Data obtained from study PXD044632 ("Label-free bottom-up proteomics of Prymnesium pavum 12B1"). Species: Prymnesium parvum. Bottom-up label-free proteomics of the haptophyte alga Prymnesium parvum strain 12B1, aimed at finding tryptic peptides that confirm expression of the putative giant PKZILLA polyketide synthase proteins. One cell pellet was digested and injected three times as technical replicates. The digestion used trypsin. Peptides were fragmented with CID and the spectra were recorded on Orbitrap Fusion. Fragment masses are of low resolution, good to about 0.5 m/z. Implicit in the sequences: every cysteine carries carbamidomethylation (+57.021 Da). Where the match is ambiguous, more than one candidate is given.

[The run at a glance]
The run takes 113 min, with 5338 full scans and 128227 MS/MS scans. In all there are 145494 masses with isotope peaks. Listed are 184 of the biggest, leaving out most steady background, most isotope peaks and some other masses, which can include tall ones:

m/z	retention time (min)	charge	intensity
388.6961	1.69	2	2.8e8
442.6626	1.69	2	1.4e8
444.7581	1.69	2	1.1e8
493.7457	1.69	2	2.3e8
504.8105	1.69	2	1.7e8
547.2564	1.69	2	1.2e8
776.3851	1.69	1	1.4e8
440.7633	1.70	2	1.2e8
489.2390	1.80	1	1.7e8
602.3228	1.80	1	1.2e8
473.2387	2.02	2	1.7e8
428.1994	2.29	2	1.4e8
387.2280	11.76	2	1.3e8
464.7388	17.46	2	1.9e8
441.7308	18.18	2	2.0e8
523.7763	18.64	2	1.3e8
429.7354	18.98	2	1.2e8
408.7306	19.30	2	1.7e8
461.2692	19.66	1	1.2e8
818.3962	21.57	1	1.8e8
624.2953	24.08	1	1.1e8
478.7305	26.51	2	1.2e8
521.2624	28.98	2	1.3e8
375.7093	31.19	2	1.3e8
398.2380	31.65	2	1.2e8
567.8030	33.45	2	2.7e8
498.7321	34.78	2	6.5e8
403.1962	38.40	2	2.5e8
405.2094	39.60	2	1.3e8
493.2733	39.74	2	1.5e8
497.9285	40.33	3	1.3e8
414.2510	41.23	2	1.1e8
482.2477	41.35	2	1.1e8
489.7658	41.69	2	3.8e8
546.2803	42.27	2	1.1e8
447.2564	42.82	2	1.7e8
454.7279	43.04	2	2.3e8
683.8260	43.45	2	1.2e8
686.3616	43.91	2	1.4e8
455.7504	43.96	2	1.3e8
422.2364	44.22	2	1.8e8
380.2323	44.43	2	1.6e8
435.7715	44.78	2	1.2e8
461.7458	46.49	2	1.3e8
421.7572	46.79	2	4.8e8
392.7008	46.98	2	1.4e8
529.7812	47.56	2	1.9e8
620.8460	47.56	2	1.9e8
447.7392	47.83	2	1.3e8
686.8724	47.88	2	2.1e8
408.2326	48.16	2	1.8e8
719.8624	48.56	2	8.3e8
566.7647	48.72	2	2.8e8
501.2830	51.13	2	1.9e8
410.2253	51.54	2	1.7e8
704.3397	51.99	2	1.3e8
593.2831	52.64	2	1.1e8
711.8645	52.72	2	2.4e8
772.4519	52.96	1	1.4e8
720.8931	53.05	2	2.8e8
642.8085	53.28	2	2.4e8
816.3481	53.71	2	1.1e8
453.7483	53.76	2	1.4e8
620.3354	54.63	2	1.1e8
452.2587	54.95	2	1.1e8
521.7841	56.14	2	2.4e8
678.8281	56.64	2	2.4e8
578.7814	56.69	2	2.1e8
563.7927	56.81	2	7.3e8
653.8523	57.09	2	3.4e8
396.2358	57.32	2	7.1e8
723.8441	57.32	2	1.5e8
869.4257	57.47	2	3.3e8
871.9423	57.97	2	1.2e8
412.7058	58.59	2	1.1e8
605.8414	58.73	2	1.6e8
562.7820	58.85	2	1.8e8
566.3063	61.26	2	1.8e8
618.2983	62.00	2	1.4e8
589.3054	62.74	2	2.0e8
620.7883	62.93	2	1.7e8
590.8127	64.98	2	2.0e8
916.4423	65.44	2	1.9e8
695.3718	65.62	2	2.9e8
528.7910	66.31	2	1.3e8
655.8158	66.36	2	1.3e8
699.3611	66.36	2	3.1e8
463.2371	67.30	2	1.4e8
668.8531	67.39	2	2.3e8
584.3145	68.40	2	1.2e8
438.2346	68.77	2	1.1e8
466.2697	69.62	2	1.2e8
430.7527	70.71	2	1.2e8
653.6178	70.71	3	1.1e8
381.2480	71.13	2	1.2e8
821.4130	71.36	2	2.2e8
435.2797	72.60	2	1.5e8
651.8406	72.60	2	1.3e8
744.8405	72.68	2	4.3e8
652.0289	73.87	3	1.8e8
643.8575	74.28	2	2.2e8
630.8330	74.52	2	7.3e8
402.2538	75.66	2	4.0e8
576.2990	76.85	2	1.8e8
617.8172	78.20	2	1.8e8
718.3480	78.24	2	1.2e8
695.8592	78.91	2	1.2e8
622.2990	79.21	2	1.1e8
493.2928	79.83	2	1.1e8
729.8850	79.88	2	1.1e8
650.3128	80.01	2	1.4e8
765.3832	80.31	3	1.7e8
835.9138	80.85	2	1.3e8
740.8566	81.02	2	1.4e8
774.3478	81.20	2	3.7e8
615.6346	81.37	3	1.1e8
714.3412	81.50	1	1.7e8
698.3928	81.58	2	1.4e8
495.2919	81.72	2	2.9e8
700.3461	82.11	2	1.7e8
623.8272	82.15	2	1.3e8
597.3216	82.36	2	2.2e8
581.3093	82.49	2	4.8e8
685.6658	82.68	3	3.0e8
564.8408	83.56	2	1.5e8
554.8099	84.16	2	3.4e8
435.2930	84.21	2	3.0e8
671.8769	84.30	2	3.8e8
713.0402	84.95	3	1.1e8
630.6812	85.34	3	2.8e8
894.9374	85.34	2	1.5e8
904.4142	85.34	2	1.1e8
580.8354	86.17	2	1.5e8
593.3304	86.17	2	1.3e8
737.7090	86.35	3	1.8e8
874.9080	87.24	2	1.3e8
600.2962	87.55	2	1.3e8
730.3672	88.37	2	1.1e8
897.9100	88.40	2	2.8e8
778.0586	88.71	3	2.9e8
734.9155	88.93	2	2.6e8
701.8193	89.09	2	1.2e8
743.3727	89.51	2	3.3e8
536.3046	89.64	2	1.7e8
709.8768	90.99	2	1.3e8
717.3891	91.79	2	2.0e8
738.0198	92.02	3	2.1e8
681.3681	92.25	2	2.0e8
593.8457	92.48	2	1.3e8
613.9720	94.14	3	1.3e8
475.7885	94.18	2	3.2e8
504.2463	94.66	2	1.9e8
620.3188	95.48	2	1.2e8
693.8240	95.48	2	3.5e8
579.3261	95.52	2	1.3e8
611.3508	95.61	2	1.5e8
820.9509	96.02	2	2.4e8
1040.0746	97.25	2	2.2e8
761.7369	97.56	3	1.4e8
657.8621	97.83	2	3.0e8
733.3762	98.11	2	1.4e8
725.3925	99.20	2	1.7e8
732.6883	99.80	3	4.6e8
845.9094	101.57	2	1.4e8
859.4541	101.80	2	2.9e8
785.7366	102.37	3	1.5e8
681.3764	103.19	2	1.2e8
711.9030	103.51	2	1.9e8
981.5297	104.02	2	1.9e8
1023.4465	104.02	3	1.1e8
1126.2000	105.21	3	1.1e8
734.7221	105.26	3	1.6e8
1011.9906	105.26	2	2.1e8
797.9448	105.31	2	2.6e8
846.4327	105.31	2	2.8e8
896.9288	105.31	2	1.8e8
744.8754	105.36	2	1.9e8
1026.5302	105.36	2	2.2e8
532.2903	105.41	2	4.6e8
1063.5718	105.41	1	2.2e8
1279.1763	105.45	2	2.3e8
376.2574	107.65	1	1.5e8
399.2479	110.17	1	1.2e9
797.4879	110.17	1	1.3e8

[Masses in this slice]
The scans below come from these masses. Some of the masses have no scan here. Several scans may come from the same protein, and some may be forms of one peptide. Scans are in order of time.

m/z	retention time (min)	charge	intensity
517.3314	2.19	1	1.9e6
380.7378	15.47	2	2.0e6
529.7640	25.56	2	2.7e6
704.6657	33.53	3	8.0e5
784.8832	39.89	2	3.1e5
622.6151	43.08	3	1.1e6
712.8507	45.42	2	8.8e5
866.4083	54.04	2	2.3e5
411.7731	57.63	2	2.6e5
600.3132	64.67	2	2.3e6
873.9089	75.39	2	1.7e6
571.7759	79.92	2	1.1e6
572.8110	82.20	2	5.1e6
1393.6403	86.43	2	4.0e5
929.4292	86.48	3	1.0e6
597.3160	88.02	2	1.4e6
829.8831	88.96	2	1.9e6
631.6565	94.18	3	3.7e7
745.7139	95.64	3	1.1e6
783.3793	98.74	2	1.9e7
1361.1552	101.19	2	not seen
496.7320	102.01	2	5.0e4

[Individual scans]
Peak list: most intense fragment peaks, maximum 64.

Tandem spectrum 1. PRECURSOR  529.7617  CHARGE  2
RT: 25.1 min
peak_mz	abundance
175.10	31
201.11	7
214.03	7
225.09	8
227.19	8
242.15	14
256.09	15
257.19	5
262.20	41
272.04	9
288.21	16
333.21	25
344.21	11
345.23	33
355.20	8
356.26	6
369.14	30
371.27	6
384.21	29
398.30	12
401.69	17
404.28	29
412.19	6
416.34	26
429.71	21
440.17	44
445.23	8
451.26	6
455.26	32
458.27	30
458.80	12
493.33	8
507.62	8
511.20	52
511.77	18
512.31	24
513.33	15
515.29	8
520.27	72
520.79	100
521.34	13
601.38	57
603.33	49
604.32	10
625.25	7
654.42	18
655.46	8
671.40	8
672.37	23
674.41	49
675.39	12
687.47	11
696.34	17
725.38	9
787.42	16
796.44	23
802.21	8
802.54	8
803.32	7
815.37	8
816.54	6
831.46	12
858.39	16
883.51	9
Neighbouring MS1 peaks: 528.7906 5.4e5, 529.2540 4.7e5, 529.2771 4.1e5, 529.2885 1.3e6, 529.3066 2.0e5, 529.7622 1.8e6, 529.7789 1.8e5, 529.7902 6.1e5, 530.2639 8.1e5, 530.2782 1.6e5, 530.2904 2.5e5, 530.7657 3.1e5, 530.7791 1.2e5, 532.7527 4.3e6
Ion assignments: y1 175.10; y2 288.21; y3 345.23; y4 416.34; y6 601.38; y7 672.37; y8 787.42; y9 858.39; y9++ 429.71; b2 201.11; b3 272.04; b5 458.27; y4-H2O 398.30; b4-H2O 369.14; b5-H2O 440.17; b6-H2O 511.20; b7-H2O 625.25; b8-H2O 696.34; parent-H2O++ 520.79
Top candidate: EAADAANAGLR (0.99)

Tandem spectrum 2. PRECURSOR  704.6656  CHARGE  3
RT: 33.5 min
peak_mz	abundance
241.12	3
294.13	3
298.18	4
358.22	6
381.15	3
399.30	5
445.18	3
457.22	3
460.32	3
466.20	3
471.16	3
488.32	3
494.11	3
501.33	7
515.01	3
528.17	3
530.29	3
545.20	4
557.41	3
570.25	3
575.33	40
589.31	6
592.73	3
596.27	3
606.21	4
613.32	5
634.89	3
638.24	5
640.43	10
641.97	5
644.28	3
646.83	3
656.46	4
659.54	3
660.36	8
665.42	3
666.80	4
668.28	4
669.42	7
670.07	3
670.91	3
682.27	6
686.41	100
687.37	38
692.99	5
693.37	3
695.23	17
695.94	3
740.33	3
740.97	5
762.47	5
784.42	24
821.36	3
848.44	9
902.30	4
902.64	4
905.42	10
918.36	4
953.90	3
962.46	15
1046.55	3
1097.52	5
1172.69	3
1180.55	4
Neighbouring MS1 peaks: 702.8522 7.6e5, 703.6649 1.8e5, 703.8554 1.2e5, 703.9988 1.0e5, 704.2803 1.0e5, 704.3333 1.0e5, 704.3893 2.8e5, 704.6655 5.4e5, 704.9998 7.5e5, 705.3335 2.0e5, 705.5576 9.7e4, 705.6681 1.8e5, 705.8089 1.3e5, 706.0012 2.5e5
Ion assignments: y5 501.33; y6 638.24; y13++ 613.32; y14++ 670.07; y16++ 740.97; y17++ 784.42; y18++ 848.44; y19++ 905.42; y20++ 962.46; b5 545.20; b5-NH3 528.17; b7-NH3 686.41; b7-NH3 iso1 687.37
Top candidate: TSNNQSAALSTEGAAAHPEAGK (0.90)

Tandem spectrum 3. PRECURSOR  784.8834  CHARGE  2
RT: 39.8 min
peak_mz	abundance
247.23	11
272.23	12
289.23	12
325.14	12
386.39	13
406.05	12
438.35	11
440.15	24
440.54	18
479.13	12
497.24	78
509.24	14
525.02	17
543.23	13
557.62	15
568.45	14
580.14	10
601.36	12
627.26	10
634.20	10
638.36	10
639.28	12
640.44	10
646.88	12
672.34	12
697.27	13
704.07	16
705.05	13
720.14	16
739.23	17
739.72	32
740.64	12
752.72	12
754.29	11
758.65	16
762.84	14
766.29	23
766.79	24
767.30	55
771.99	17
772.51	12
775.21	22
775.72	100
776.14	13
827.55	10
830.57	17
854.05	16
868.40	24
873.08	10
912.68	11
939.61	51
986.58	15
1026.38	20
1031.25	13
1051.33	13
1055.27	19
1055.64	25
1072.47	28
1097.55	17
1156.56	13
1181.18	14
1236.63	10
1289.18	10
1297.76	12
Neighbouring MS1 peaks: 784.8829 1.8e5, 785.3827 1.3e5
Ion assignments: y2 272.23; y4 497.24; y5 568.45; y7 739.72; y8 868.40; y9 939.61; y10 1026.38; y11 1097.55; b5 543.23; b8 830.57; b11 1072.47; b13 1297.76; parent-H2O++ 775.72; y7 iso1 740.64
Top candidate: QELTASAEGNAPQPR (0.99)

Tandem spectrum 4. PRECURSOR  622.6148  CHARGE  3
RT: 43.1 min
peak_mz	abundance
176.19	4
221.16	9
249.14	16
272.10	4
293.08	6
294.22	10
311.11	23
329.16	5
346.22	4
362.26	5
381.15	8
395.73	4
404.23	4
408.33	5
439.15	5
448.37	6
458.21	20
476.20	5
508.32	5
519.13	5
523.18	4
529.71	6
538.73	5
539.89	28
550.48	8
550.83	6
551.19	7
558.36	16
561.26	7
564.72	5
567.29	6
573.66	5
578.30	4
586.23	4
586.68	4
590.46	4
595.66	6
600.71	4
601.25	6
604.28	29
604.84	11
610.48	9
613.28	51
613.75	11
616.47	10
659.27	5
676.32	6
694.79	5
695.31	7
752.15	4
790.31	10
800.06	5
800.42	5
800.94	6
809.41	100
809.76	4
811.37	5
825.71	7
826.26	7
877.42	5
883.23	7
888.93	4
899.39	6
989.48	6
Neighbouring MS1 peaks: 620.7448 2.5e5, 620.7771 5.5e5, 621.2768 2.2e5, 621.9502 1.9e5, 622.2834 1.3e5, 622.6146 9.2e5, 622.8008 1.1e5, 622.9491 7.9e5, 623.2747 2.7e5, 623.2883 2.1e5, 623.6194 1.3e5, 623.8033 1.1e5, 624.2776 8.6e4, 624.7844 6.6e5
Ion assignments: y5 561.26; y6 676.32; y8 790.31; y9 877.42; y9++ 439.15; y16++ 809.41; y16+++ 539.89; b2 249.14; b3 346.22; b9 989.48; b10++ 538.73; b11++ 567.29; b11-H2O++ 558.36; a2 221.16
Top candidate: FTPNGHTYASGGDDGTIR (0.90)

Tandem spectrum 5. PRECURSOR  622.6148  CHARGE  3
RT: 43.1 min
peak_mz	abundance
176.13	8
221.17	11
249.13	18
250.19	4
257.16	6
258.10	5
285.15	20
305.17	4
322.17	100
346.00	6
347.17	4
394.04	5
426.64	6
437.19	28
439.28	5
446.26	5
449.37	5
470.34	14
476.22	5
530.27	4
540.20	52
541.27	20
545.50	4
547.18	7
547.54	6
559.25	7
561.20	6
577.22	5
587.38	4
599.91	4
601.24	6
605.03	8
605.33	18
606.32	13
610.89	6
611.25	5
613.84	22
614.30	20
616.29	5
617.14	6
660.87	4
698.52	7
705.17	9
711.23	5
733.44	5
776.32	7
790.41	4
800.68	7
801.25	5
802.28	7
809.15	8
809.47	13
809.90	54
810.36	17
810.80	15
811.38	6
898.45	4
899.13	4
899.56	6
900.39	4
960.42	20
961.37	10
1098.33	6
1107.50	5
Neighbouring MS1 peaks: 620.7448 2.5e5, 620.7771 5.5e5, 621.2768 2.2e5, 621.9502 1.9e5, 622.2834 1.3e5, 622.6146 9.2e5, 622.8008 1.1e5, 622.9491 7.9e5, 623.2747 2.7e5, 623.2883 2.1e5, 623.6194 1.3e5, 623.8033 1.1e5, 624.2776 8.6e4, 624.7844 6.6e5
Same precursor as scan 4 and at about the same time. Recurring here: that scan's b2, y5, y8, y9++, y16++ and y16+++.
Ion assignments: y4 446.26; y5 561.20; y7 733.44; y8 790.41; y9++ 439.28; y16++ 809.47; y16+++ 540.20; b2 249.13; a2 221.17
Top candidate: FTPNGHTYASGGDDGTIR (0.90)

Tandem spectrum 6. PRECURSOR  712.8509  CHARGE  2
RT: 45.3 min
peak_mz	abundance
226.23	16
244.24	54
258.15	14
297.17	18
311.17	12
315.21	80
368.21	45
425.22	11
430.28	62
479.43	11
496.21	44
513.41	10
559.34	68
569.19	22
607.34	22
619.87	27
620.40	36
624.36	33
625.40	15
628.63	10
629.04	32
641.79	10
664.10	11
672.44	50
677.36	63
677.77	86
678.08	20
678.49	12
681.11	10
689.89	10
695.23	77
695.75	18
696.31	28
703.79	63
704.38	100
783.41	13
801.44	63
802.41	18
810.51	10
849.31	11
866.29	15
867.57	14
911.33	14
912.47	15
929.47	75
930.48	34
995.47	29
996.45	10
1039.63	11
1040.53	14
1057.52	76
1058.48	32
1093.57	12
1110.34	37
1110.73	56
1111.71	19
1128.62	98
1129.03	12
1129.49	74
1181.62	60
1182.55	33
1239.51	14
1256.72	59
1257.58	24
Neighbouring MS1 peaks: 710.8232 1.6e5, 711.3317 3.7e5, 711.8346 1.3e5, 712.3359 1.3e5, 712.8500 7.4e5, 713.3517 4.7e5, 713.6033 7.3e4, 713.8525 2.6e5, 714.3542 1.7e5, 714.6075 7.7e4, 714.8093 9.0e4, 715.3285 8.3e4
Ion assignments: y2 244.24; y3 315.21; y4 430.28; y5 559.34; y6 672.44; y7 801.44; y8 929.47; y9 1057.52; y10 1128.62; y11 1256.72; y11++ 629.04; y12++ 677.36; b3 297.17; b4 368.21; b5 496.21; b6 624.36; b9 995.47; b11 1181.62; y2-H2O 226.23; y7-H2O 783.41; y8-NH3 912.47; y9-NH3 1040.53; y11-H2O++ 619.87; b6-NH3 607.34; b10-NH3 1093.57; parent-H2O++ 703.79; b6 iso1 625.40; y7 iso1 802.41; y8 iso1 930.48; b9 iso1 996.45; y9 iso1 1058.48; b11 iso1 1182.55; y11 iso1 1257.58
Top candidate: APQAQQELEDAPK (0.99)

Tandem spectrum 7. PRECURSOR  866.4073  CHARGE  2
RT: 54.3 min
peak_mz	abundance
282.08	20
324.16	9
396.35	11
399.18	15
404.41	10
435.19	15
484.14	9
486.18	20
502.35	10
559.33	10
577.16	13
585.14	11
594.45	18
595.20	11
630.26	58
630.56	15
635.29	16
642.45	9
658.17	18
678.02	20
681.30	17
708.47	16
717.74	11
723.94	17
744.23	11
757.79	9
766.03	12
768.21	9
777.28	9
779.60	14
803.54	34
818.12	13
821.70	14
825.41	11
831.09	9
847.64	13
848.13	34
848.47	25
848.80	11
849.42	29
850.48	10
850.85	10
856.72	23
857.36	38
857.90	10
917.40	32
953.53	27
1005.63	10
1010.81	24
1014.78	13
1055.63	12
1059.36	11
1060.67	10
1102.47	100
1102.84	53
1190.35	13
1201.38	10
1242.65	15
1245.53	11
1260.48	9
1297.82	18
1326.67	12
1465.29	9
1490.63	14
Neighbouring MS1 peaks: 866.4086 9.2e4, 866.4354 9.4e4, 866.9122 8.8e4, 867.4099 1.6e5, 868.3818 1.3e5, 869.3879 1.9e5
Ion assignments: y3 435.19; y5 635.29; y7 779.60; y9 1005.63; y10 1102.47; y14 1490.63; b6 630.26; b9 953.53; b13 1297.82; parent-H2O++ 857.36
Top candidate: LQDDGTPPEGSTVYPR (0.99)

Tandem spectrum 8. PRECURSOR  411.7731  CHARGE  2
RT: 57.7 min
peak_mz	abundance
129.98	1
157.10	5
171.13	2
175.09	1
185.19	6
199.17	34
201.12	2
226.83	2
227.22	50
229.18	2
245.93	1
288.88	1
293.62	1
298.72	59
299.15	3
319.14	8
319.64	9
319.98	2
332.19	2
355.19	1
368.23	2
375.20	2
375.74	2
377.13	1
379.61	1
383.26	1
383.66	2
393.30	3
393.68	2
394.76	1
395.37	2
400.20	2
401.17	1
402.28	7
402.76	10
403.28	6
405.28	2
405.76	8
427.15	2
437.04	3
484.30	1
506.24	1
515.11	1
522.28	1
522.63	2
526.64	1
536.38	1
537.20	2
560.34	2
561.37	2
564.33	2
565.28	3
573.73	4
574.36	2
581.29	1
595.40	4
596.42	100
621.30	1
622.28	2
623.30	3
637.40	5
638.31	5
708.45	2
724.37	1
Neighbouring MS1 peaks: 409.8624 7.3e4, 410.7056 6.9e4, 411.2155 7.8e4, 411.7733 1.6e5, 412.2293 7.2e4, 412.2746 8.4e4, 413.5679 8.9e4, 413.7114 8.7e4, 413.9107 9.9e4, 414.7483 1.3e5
Ion assignments: nothing assigned
Top candidate: no confident match

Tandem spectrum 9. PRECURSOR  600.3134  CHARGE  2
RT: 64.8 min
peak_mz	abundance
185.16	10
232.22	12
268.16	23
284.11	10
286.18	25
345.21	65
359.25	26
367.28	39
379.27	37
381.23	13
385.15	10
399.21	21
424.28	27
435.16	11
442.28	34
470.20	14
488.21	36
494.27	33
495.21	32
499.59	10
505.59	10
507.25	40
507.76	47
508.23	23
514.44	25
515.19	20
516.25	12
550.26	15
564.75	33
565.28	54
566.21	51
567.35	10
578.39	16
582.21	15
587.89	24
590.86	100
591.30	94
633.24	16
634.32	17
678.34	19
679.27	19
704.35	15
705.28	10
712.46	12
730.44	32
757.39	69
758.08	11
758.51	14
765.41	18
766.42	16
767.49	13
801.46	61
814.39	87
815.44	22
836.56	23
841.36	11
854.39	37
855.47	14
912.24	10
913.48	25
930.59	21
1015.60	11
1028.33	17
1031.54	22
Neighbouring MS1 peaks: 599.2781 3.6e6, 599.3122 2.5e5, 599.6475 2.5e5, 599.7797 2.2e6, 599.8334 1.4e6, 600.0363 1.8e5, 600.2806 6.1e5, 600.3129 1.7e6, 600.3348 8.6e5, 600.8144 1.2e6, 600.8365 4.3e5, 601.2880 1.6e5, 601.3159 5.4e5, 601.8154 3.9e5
Ion assignments: y3 359.25; y4 488.21; y6 730.44; y7 801.46; y8 930.59; y9 1031.54; y10++ 565.28; b4 399.21; b5 470.20; b8 841.36; b9 912.24; y8-NH3 913.48; b4-H2O 381.23; b7 or y6-H2O 712.46; parent-H2O++ 591.30
Top candidate: APTEAELEAIR (0.99)

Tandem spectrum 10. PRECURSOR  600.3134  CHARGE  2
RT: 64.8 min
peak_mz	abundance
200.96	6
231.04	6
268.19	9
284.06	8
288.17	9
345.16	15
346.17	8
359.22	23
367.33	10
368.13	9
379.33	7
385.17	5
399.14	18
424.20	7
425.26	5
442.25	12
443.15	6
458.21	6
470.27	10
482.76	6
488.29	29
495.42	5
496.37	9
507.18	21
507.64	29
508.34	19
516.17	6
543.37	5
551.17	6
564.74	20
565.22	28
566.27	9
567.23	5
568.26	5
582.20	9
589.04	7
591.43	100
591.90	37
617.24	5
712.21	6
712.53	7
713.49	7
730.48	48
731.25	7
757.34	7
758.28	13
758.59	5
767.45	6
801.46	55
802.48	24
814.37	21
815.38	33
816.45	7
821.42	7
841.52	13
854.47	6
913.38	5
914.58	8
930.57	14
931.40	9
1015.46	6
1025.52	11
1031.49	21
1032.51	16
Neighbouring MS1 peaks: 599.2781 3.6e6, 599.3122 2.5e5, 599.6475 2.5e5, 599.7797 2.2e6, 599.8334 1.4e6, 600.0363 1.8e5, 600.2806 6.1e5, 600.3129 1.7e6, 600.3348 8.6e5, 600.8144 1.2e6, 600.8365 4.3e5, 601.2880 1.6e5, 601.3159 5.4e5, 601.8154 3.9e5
Same precursor as scan 9 and at about the same time. Shared peaks include that scan's b5, b8, y3, y4, y6, y7, y8 and y9.
Ion assignments: y2 288.17; y3 359.22; y4 488.29; y6 730.48; y7 801.46; y8 930.57; y9 1031.49; y10++ 564.74; b4 399.14; b5 470.27; b8 841.52; b10 1025.52; y6-NH3 713.49; y8-NH3 913.38; a5 442.25; parent-H2O++ 591.43; y7 iso1 802.48; y8 iso1 931.40; y9 iso1 1032.51
Top candidate: APTEAELEAIR (0.99)

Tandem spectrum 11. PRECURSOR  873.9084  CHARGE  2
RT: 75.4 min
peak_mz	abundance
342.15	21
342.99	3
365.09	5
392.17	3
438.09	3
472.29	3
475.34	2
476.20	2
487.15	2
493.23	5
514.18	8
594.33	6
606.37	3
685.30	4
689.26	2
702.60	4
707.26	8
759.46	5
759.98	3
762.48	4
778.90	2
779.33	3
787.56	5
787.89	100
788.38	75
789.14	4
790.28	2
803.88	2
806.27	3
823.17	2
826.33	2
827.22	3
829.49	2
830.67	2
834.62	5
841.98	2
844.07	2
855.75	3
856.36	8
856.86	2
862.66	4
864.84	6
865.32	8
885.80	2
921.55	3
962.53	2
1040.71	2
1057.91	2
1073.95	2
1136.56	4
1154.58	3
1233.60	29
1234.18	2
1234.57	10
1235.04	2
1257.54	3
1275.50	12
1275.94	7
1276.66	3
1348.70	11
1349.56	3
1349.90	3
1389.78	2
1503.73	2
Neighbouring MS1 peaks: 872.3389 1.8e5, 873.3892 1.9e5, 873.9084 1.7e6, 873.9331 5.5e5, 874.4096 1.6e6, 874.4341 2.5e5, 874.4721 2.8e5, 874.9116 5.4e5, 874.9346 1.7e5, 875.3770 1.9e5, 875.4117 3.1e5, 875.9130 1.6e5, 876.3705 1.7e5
Ion assignments: y3 365.09; y4 493.23; y5 594.33; y6 707.26; y8 921.55; y11 1233.60; y12 1348.70; y14++ 787.89; b5 514.18; b8 826.33; y12 iso1 1349.56
Top candidate: TAPEDPSQDVLTQMSK (0.99)

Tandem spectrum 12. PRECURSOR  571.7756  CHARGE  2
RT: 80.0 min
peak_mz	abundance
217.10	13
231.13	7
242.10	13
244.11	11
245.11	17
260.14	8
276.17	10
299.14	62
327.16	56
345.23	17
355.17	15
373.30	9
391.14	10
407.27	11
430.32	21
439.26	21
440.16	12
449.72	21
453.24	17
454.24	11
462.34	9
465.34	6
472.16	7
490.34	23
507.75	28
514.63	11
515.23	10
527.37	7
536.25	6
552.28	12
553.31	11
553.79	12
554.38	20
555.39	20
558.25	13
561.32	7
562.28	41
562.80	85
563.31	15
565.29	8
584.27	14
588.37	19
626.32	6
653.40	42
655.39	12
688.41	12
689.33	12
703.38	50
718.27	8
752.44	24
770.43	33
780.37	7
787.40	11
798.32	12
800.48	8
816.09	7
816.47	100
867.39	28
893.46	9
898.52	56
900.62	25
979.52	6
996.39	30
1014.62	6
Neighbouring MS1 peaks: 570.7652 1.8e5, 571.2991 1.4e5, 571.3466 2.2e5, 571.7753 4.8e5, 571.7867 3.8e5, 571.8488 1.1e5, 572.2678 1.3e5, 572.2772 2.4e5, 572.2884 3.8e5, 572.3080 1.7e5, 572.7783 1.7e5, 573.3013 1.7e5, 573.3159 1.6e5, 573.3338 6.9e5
Ion assignments: y2 244.11; y3 345.23; y5 588.37; y6 703.38; y7 816.47; y8 979.52; y8++ 490.34; b2 327.16; b6 798.32; b8 996.39; b6-H2O 780.37; a2 299.14; a4 527.37; a5 584.27; parent-H2O++ 562.80
Top candidate: YYIDGWTPK (0.99)

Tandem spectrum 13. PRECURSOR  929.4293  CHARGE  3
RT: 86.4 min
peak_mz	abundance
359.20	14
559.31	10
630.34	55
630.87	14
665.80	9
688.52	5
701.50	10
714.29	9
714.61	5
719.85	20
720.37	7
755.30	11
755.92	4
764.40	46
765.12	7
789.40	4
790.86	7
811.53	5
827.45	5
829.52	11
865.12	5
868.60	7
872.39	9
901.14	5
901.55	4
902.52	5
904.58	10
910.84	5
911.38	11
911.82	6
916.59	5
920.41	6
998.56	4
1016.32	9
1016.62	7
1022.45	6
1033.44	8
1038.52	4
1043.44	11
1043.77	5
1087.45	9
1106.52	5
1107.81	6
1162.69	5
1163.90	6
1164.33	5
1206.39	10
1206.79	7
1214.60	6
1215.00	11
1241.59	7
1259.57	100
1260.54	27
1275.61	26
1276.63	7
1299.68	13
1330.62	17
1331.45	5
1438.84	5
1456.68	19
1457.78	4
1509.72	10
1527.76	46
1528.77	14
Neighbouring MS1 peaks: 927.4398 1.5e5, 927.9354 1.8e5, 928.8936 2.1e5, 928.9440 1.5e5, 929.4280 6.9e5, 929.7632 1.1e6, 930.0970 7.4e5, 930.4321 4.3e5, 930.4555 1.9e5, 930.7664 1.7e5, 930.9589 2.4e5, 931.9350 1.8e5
Ion assignments: y3 359.20; y5 559.31; y7 789.40; y8 904.58; y9 1033.44; y11 1259.57; y11++ 630.34; y12 1330.62; y12++ 665.80; y14++ 790.86; y15++ 872.39; b7 701.50; b9 829.52; b14 1456.68; b15 1527.76; b15++ 764.40; b23++ 1215.00; y11-H2O 1241.59; y24-H2O++ 1299.68; b9-H2O 811.53; b13-H2O 1275.61; b14-H2O++ 719.85; b15-H2O 1509.72; b15-H2O++ 755.30; b17-H2O++ 868.60; y19++ or b11 1043.44; y11 iso1 1260.54; y12 iso1 1331.45; b14 iso1 1457.78; b15 iso1 1528.77
Top candidate: LGTITSQGADVYSYAPEEDTEVTDPK (0.99)

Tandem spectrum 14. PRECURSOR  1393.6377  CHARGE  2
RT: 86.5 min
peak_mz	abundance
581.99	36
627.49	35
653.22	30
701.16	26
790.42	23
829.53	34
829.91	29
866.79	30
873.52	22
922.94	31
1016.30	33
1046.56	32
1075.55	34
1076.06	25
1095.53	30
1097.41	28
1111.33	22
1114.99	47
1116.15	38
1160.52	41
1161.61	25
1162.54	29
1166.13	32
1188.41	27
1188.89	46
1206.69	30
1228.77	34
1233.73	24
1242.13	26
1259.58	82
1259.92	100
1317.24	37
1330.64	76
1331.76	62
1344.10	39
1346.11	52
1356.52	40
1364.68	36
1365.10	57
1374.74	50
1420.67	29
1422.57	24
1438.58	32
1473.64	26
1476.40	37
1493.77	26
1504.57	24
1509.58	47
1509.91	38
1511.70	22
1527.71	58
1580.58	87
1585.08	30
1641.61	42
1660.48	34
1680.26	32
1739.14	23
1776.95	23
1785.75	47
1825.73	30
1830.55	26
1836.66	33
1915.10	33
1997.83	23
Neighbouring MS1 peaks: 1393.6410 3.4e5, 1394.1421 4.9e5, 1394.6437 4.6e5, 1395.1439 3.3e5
The same neutral mass as scan 13, in a different charge state and at about the same time. The peaks in common include that scan's b9, b15, y11 and y12.
Ion assignments: y10 1162.54; y11 1259.58; y12 1330.64; y13 1493.77; y14 1580.58; b9 829.53; b12 1206.69; b15 1527.71; b19 1997.83; y16-NH3 1825.73; y12 iso1 1331.76
Top candidate: LGTITSQGADVYSYAPEEDTEVTDPK (0.90)

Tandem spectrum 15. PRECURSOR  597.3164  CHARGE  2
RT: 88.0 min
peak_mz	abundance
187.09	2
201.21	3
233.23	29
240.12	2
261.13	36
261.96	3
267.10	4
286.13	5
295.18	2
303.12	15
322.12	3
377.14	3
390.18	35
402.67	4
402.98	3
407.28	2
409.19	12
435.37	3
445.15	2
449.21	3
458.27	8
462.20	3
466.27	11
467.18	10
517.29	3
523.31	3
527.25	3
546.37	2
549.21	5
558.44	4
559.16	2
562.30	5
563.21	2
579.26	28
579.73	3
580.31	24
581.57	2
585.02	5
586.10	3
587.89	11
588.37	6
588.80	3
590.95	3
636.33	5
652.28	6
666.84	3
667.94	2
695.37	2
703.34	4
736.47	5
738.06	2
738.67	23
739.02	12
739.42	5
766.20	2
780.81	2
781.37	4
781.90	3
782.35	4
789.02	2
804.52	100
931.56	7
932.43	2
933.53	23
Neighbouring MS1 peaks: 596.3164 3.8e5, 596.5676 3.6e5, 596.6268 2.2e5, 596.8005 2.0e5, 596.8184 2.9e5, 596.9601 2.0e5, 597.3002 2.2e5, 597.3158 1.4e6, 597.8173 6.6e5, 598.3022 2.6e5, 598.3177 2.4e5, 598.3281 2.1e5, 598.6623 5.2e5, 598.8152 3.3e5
Ion assignments: y2 322.12; y3 435.37; y4 549.21; y5 636.33; y7 804.52; y8 933.53; b2 261.13; b3 390.18; y8-H2O++ 458.27; a2 233.23
Top candidate: FLEPASNIFR (0.99)

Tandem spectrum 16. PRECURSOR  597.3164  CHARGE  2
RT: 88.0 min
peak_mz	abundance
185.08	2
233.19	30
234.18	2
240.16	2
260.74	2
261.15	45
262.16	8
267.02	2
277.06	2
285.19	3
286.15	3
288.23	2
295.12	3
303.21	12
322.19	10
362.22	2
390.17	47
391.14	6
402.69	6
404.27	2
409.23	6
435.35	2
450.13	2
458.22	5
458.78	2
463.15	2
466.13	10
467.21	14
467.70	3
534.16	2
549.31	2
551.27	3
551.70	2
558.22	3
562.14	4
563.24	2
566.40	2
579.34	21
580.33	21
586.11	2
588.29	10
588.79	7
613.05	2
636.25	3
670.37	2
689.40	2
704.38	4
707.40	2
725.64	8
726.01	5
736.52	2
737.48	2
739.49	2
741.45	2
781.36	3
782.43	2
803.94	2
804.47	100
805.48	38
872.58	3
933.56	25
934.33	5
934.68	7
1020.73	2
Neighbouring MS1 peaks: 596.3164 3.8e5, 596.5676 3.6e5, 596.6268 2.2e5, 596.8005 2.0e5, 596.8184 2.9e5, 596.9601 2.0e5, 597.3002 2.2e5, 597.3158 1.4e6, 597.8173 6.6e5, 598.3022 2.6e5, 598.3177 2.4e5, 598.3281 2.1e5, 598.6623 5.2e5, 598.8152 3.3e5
The same precursor as scan 15 and at about the same time. Shared peaks include scan 15's b2, b3, y2, y3, y4, y7 and y8.
Ion assignments: y2 322.19; y3 435.35; y4 549.31; y6 707.40; y7 804.47; y7++ 402.69; y8 933.56; y8++ 467.21; b2 261.15; b3 390.17; b5 558.22; b8 872.58; a2 233.19; parent-H2O++ 588.29; b3 iso1 391.14; y7 iso1 805.48
Top candidate: FLEPASNIFR (0.99)

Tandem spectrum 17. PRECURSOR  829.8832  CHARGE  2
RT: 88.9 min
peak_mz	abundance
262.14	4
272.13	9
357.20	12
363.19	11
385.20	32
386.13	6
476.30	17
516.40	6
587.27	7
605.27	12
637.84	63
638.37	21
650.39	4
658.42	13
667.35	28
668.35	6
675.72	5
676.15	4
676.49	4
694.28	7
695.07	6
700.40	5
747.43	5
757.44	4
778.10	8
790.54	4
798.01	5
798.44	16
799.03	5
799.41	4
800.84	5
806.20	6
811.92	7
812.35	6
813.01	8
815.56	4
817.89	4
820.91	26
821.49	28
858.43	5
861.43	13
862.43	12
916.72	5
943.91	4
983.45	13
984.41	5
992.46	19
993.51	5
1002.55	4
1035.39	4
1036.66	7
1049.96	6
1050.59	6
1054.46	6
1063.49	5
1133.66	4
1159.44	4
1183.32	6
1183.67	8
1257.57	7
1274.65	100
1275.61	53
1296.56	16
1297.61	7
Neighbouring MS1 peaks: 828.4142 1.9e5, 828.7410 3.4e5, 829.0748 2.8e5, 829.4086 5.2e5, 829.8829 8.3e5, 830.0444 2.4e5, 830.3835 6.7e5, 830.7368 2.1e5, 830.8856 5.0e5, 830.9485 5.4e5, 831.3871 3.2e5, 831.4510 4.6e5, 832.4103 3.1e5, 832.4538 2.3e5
Ion assignments: y2 262.14; y3 363.19; y4 476.30; y5 605.27; y7 747.43; y8 861.43; y9 992.46; y10 1063.49; y12 1274.65; y12++ 637.84; b2 272.13; b3 385.20; b6 667.35; b7 798.44; b9 983.45; b10 1054.46; b11 1183.67; b12 1296.56; y5-H2O 587.27; y6-H2O 658.42; y12-NH3 1257.57; b6-NH3 650.39; a3 357.20; parent-H2O++ 820.91; b3 iso1 386.13; b6 iso1 668.35; b9 iso1 984.41; y9 iso1 993.51; y12 iso1 1275.61; b12 iso1 1297.61
Top candidate: (fo)-QDLPNAMNAAEITDK (0.90)

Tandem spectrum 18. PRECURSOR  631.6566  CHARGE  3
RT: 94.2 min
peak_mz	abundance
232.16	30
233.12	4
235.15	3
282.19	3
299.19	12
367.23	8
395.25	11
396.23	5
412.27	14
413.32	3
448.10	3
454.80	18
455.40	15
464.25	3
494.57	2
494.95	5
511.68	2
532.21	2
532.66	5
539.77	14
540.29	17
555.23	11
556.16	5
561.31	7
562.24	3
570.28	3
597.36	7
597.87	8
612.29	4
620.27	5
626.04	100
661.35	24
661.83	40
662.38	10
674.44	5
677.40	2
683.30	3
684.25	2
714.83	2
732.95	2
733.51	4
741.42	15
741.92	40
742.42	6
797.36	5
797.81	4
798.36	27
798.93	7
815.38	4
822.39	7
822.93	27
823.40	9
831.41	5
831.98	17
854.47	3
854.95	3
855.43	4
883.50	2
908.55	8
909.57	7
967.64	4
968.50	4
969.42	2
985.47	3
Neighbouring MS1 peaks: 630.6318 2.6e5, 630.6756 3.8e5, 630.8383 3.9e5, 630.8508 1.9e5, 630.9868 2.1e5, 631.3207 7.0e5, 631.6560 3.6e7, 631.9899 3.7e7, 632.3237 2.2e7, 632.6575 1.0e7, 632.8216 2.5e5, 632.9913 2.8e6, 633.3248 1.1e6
Ion assignments: y4 555.23; y12++ 677.40; y13++ 741.92; y14++ 798.36; b5 540.29; b6 597.36; b6++ 299.19; b8 823.40; b8++ 412.27; parent-H2O+++ 626.04; y4 iso1 556.16
Top candidate: EPALEGEPSLAMLHSRR (0.40)

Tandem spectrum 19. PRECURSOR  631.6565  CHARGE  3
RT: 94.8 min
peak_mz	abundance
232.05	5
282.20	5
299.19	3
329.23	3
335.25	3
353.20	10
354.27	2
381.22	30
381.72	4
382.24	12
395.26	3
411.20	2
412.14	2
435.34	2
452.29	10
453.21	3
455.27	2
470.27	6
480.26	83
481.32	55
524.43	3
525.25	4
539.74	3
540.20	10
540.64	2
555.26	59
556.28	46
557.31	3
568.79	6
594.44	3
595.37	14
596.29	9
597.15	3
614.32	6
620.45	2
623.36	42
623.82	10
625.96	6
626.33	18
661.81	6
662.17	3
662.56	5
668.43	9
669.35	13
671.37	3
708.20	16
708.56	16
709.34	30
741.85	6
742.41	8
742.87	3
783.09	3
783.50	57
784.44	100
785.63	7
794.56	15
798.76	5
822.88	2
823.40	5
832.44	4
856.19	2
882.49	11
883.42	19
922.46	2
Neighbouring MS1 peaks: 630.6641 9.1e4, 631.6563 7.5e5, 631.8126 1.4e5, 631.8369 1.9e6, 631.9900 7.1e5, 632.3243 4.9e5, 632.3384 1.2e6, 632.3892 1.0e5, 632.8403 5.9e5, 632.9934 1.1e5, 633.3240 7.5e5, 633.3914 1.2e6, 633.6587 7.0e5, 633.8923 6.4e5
Ion assignments: y4 555.26; y5 668.43; y12+++ 452.29; y13++ 741.85; y16++ 882.49; b4 411.20; b5 540.20; b8 823.40; b7-H2O 708.20
Top candidate: EPALEGEPSLAMLHSRR (0.70)

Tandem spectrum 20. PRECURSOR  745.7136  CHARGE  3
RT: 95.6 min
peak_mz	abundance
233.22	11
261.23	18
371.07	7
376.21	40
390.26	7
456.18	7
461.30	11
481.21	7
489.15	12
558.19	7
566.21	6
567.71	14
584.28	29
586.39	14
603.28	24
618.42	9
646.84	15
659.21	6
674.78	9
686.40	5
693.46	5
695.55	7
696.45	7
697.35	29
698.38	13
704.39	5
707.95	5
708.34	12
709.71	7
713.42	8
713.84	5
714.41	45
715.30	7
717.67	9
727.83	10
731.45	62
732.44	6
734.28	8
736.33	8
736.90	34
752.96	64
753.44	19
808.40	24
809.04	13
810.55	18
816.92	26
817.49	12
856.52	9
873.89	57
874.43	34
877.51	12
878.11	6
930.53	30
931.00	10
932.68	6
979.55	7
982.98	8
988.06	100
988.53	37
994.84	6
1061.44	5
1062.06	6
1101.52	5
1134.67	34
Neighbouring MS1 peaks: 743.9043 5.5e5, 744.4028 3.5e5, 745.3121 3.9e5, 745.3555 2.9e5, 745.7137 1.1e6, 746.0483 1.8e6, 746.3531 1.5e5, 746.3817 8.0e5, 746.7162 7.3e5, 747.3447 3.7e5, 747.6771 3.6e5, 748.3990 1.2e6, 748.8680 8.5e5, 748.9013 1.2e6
Ion assignments: y4 390.26; y6 584.28; y7 697.35; y8 810.55; y11 1134.67; y11++ 567.71; y13++ 646.84; y15++ 752.96; y16++ 816.92; y17++ 873.89; y18++ 930.53; y19++ 988.06; y20+++ 708.34; b2 261.23; b3 376.21; b4 489.15; b6 731.45; b10 1101.52; y6-H2O 566.21; y14-H2O++ 695.55; b5-NH3 586.39; b6-NH3 714.41; a2 233.22; a4 461.30; b5 or y12++ 603.28; y16-NH3++ or y16-H2O++ 808.40; y7 iso1 698.38; b6-NH3 iso1 715.30; b6 iso1 732.44
Top candidate: IFDLNQPDSAPNILLGHGEGK (0.99)

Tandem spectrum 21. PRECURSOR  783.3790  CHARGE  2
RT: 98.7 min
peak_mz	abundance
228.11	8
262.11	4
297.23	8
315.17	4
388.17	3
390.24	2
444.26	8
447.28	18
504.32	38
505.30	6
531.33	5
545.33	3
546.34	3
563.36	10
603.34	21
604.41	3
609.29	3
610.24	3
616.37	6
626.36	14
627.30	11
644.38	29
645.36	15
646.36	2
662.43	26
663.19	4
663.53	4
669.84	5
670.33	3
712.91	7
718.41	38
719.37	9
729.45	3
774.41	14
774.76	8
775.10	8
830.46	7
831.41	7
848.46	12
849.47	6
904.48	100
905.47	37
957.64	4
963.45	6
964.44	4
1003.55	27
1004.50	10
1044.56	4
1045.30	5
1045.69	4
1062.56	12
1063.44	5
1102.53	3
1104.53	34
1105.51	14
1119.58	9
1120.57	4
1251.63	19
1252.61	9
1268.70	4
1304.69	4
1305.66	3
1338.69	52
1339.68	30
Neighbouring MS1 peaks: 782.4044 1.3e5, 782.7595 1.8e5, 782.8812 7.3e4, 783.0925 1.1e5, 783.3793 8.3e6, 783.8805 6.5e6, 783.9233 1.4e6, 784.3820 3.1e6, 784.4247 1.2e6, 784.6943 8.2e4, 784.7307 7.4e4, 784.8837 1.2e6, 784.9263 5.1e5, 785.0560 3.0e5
Ion assignments: y2 262.11; y3 390.24; y4 447.28; y5 504.32; y6 603.34; y7 718.41; y8 904.48; y9 1003.55; y10 1104.53; y11 1251.63; y11++ 626.36; y12 1338.69; y12++ 669.84; b2 228.11; b3 315.17; b5 563.36; b6 662.43; b7 848.46; b8 963.45; b9 1062.56; b10 1119.58; b12 1304.69; b3-H2O 297.23; b4-H2O 444.26; b5-H2O 545.33; b5-NH3 546.34; b6-H2O 644.38; b7-H2O 830.46; b9-H2O 1044.56; b9-NH3 1045.69; b10-NH3 1102.53; parent-H2O++ 774.41; y5 iso1 505.30; y6 iso1 604.41; y7 iso1 719.37; b7 iso1 849.47; y8 iso1 905.47; b8 iso1 964.44; y9 iso1 1004.50; b9 iso1 1063.44; y10 iso1 1105.51; b10 iso1 1120.57; y11 iso1 1252.61; b12 iso1 1305.66; y12 iso1 1339.68
Top candidate: NISFTVWDVGGQDK (0.99)

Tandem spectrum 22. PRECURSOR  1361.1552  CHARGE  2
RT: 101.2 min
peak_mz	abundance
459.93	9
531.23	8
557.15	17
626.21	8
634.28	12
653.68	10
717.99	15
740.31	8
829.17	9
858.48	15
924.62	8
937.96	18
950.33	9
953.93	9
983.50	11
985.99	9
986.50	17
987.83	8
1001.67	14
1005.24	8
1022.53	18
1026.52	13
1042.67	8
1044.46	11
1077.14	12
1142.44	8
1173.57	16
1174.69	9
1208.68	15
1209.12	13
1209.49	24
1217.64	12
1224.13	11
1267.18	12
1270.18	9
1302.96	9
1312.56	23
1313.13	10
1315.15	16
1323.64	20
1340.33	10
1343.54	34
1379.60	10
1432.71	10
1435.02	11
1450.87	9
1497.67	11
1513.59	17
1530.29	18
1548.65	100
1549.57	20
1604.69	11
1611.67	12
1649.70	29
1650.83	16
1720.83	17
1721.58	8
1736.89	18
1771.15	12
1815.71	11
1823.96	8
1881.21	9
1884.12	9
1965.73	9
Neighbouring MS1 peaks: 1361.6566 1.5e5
Ion assignments: y9 1022.53; y11 1208.68; y12 1323.64; y14 1548.65; y15 1649.70; y16 1720.83; y17 1884.12; y19++ 1026.52; y20++ 1077.14; b10 1001.67; b12 1173.57; b10-H2O 983.50; b12 iso1 1174.69; y14 iso1 1549.57; y15 iso1 1650.83
Top candidate: LATGLLTPAYATPQDGEGGECFISPR (0.90)

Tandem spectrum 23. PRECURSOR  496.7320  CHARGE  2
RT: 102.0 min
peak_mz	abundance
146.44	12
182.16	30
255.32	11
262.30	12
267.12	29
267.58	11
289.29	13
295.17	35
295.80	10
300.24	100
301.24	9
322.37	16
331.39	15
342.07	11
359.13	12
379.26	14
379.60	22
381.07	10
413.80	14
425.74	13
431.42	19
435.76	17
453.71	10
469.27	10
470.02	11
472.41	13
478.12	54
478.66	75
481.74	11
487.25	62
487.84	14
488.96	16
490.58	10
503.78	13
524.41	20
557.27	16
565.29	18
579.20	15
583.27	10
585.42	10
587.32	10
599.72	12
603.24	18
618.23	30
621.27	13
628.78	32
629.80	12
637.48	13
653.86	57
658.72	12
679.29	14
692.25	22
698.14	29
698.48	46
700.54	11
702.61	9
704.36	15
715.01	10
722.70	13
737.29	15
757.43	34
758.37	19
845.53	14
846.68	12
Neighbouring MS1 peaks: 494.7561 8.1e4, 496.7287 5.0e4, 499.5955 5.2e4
Ion assignments: y2 322.37; y4 583.27; y5 698.48; y6 845.53; b2 295.17; b4 557.27; a2 267.12; parent-H2O++ 487.25
Top candidate: FFDFNFR (0.95)

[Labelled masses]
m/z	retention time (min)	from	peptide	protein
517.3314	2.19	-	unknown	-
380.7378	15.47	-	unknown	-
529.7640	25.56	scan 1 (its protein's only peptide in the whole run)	EAADAANAGLR	Reticulon-like protein (A0AB34K331) (rests on one peptide)
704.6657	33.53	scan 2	TSNNQSAALSTEGAAAHPEAGK	Uncharacterized protein (A0AB34K048)
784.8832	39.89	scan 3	QELTASAEGNAPQPR	Uncharacterized protein (A0AB34K048)
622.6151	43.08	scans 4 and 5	FTPNGHTYASGGDDGTIR	Serine-threonine kinase receptor-associated protein (A0AB34JUW2)
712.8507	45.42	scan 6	APQAQQELEDAPK	Major facilitator superfamily (MFS) profile domain-containing protein (A0AB34J220)
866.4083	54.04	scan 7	LQDDGTPPEGSTVYPR	Uncharacterized protein (A0AB34JT88)
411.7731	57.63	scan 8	unknown	-
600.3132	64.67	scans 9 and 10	APTEAELEAIR	Ubiquitin carboxyl-terminal hydrolase (A0AB34J9S7)
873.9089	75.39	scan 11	TAPEDPSQDVLTQMSK	Ubiquitin carboxyl-terminal hydrolase (A0AB34J9S7)
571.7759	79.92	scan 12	YYIDGWTPK	Ubiquitin carboxyl-terminal hydrolase (A0AB34J9S7)
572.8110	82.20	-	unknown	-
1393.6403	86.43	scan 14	LGTITSQGADVYSYAPEEDTEVTDPK	Ubiquitin carboxyl-terminal hydrolase (A0AB34J9S7)
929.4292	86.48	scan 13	LGTITSQGADVYSYAPEEDTEVTDPK	Ubiquitin carboxyl-terminal hydrolase (A0AB34J9S7)
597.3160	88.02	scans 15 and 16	FLEPASNIFR	Ubiquitin carboxyl-terminal hydrolase (A0AB34J9S7)
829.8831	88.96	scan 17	(fo)-QDLPNAMNAAEITDK	ADP-ribosylation factor (A0AB34IF11)
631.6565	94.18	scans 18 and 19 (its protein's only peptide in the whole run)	EPALEGEPSLAMLHSRR (uncertain)	Uncharacterized protein (A0AB34K1H4), if the peptide is right (rests on one peptide)
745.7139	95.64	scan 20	IFDLNQPDSAPNILLGHGEGK	Serine-threonine kinase receptor-associated protein (A0AB34JUW2)
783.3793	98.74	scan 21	NISFTVWDVGGQDK	ADP-ribosylation factor (A0AB34IF11)
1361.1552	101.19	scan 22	LATGLLTPAYATPQDGEGGECFISPR	Ubiquitin carboxyl-terminal hydrolase (A0AB34J9S7)
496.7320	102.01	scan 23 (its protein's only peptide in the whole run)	FFDFNFR	Cilia- and flagella-associated protein 251 (A0AB34K5Z7) (rests on one peptide)

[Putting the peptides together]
- Scans 2 and 3: 2 peptides of Uncharacterized protein (AB1Y20_015009, A0AB34K048). These scans cover residues 1043-1064 and 1087-1101 of its 1211 residues.
- Scans 4, 5 and 20: 2 peptides of Serine-threonine kinase receptor-associated protein (AB1Y20_019394, A0AB34JUW2). These scans cover residues 125-145 and 281-298 of its 319 residues.
- Scans 9, 10, 11, 12, 13, 14, 15, 16 and 22: 6 peptides of Ubiquitin carboxyl-terminal hydrolase (AB1Y20_001974, A0AB34J9S7). These scans cover residues 2-12, 253-278, 360-411 and 578-586 of its 838 residues.
- Scans 17 and 21: 2 peptides of ADP-ribosylation factor (AB1Y20_014373, A0AB34IF11). These scans cover residues 60-73 and 128-142 of its 180 residues.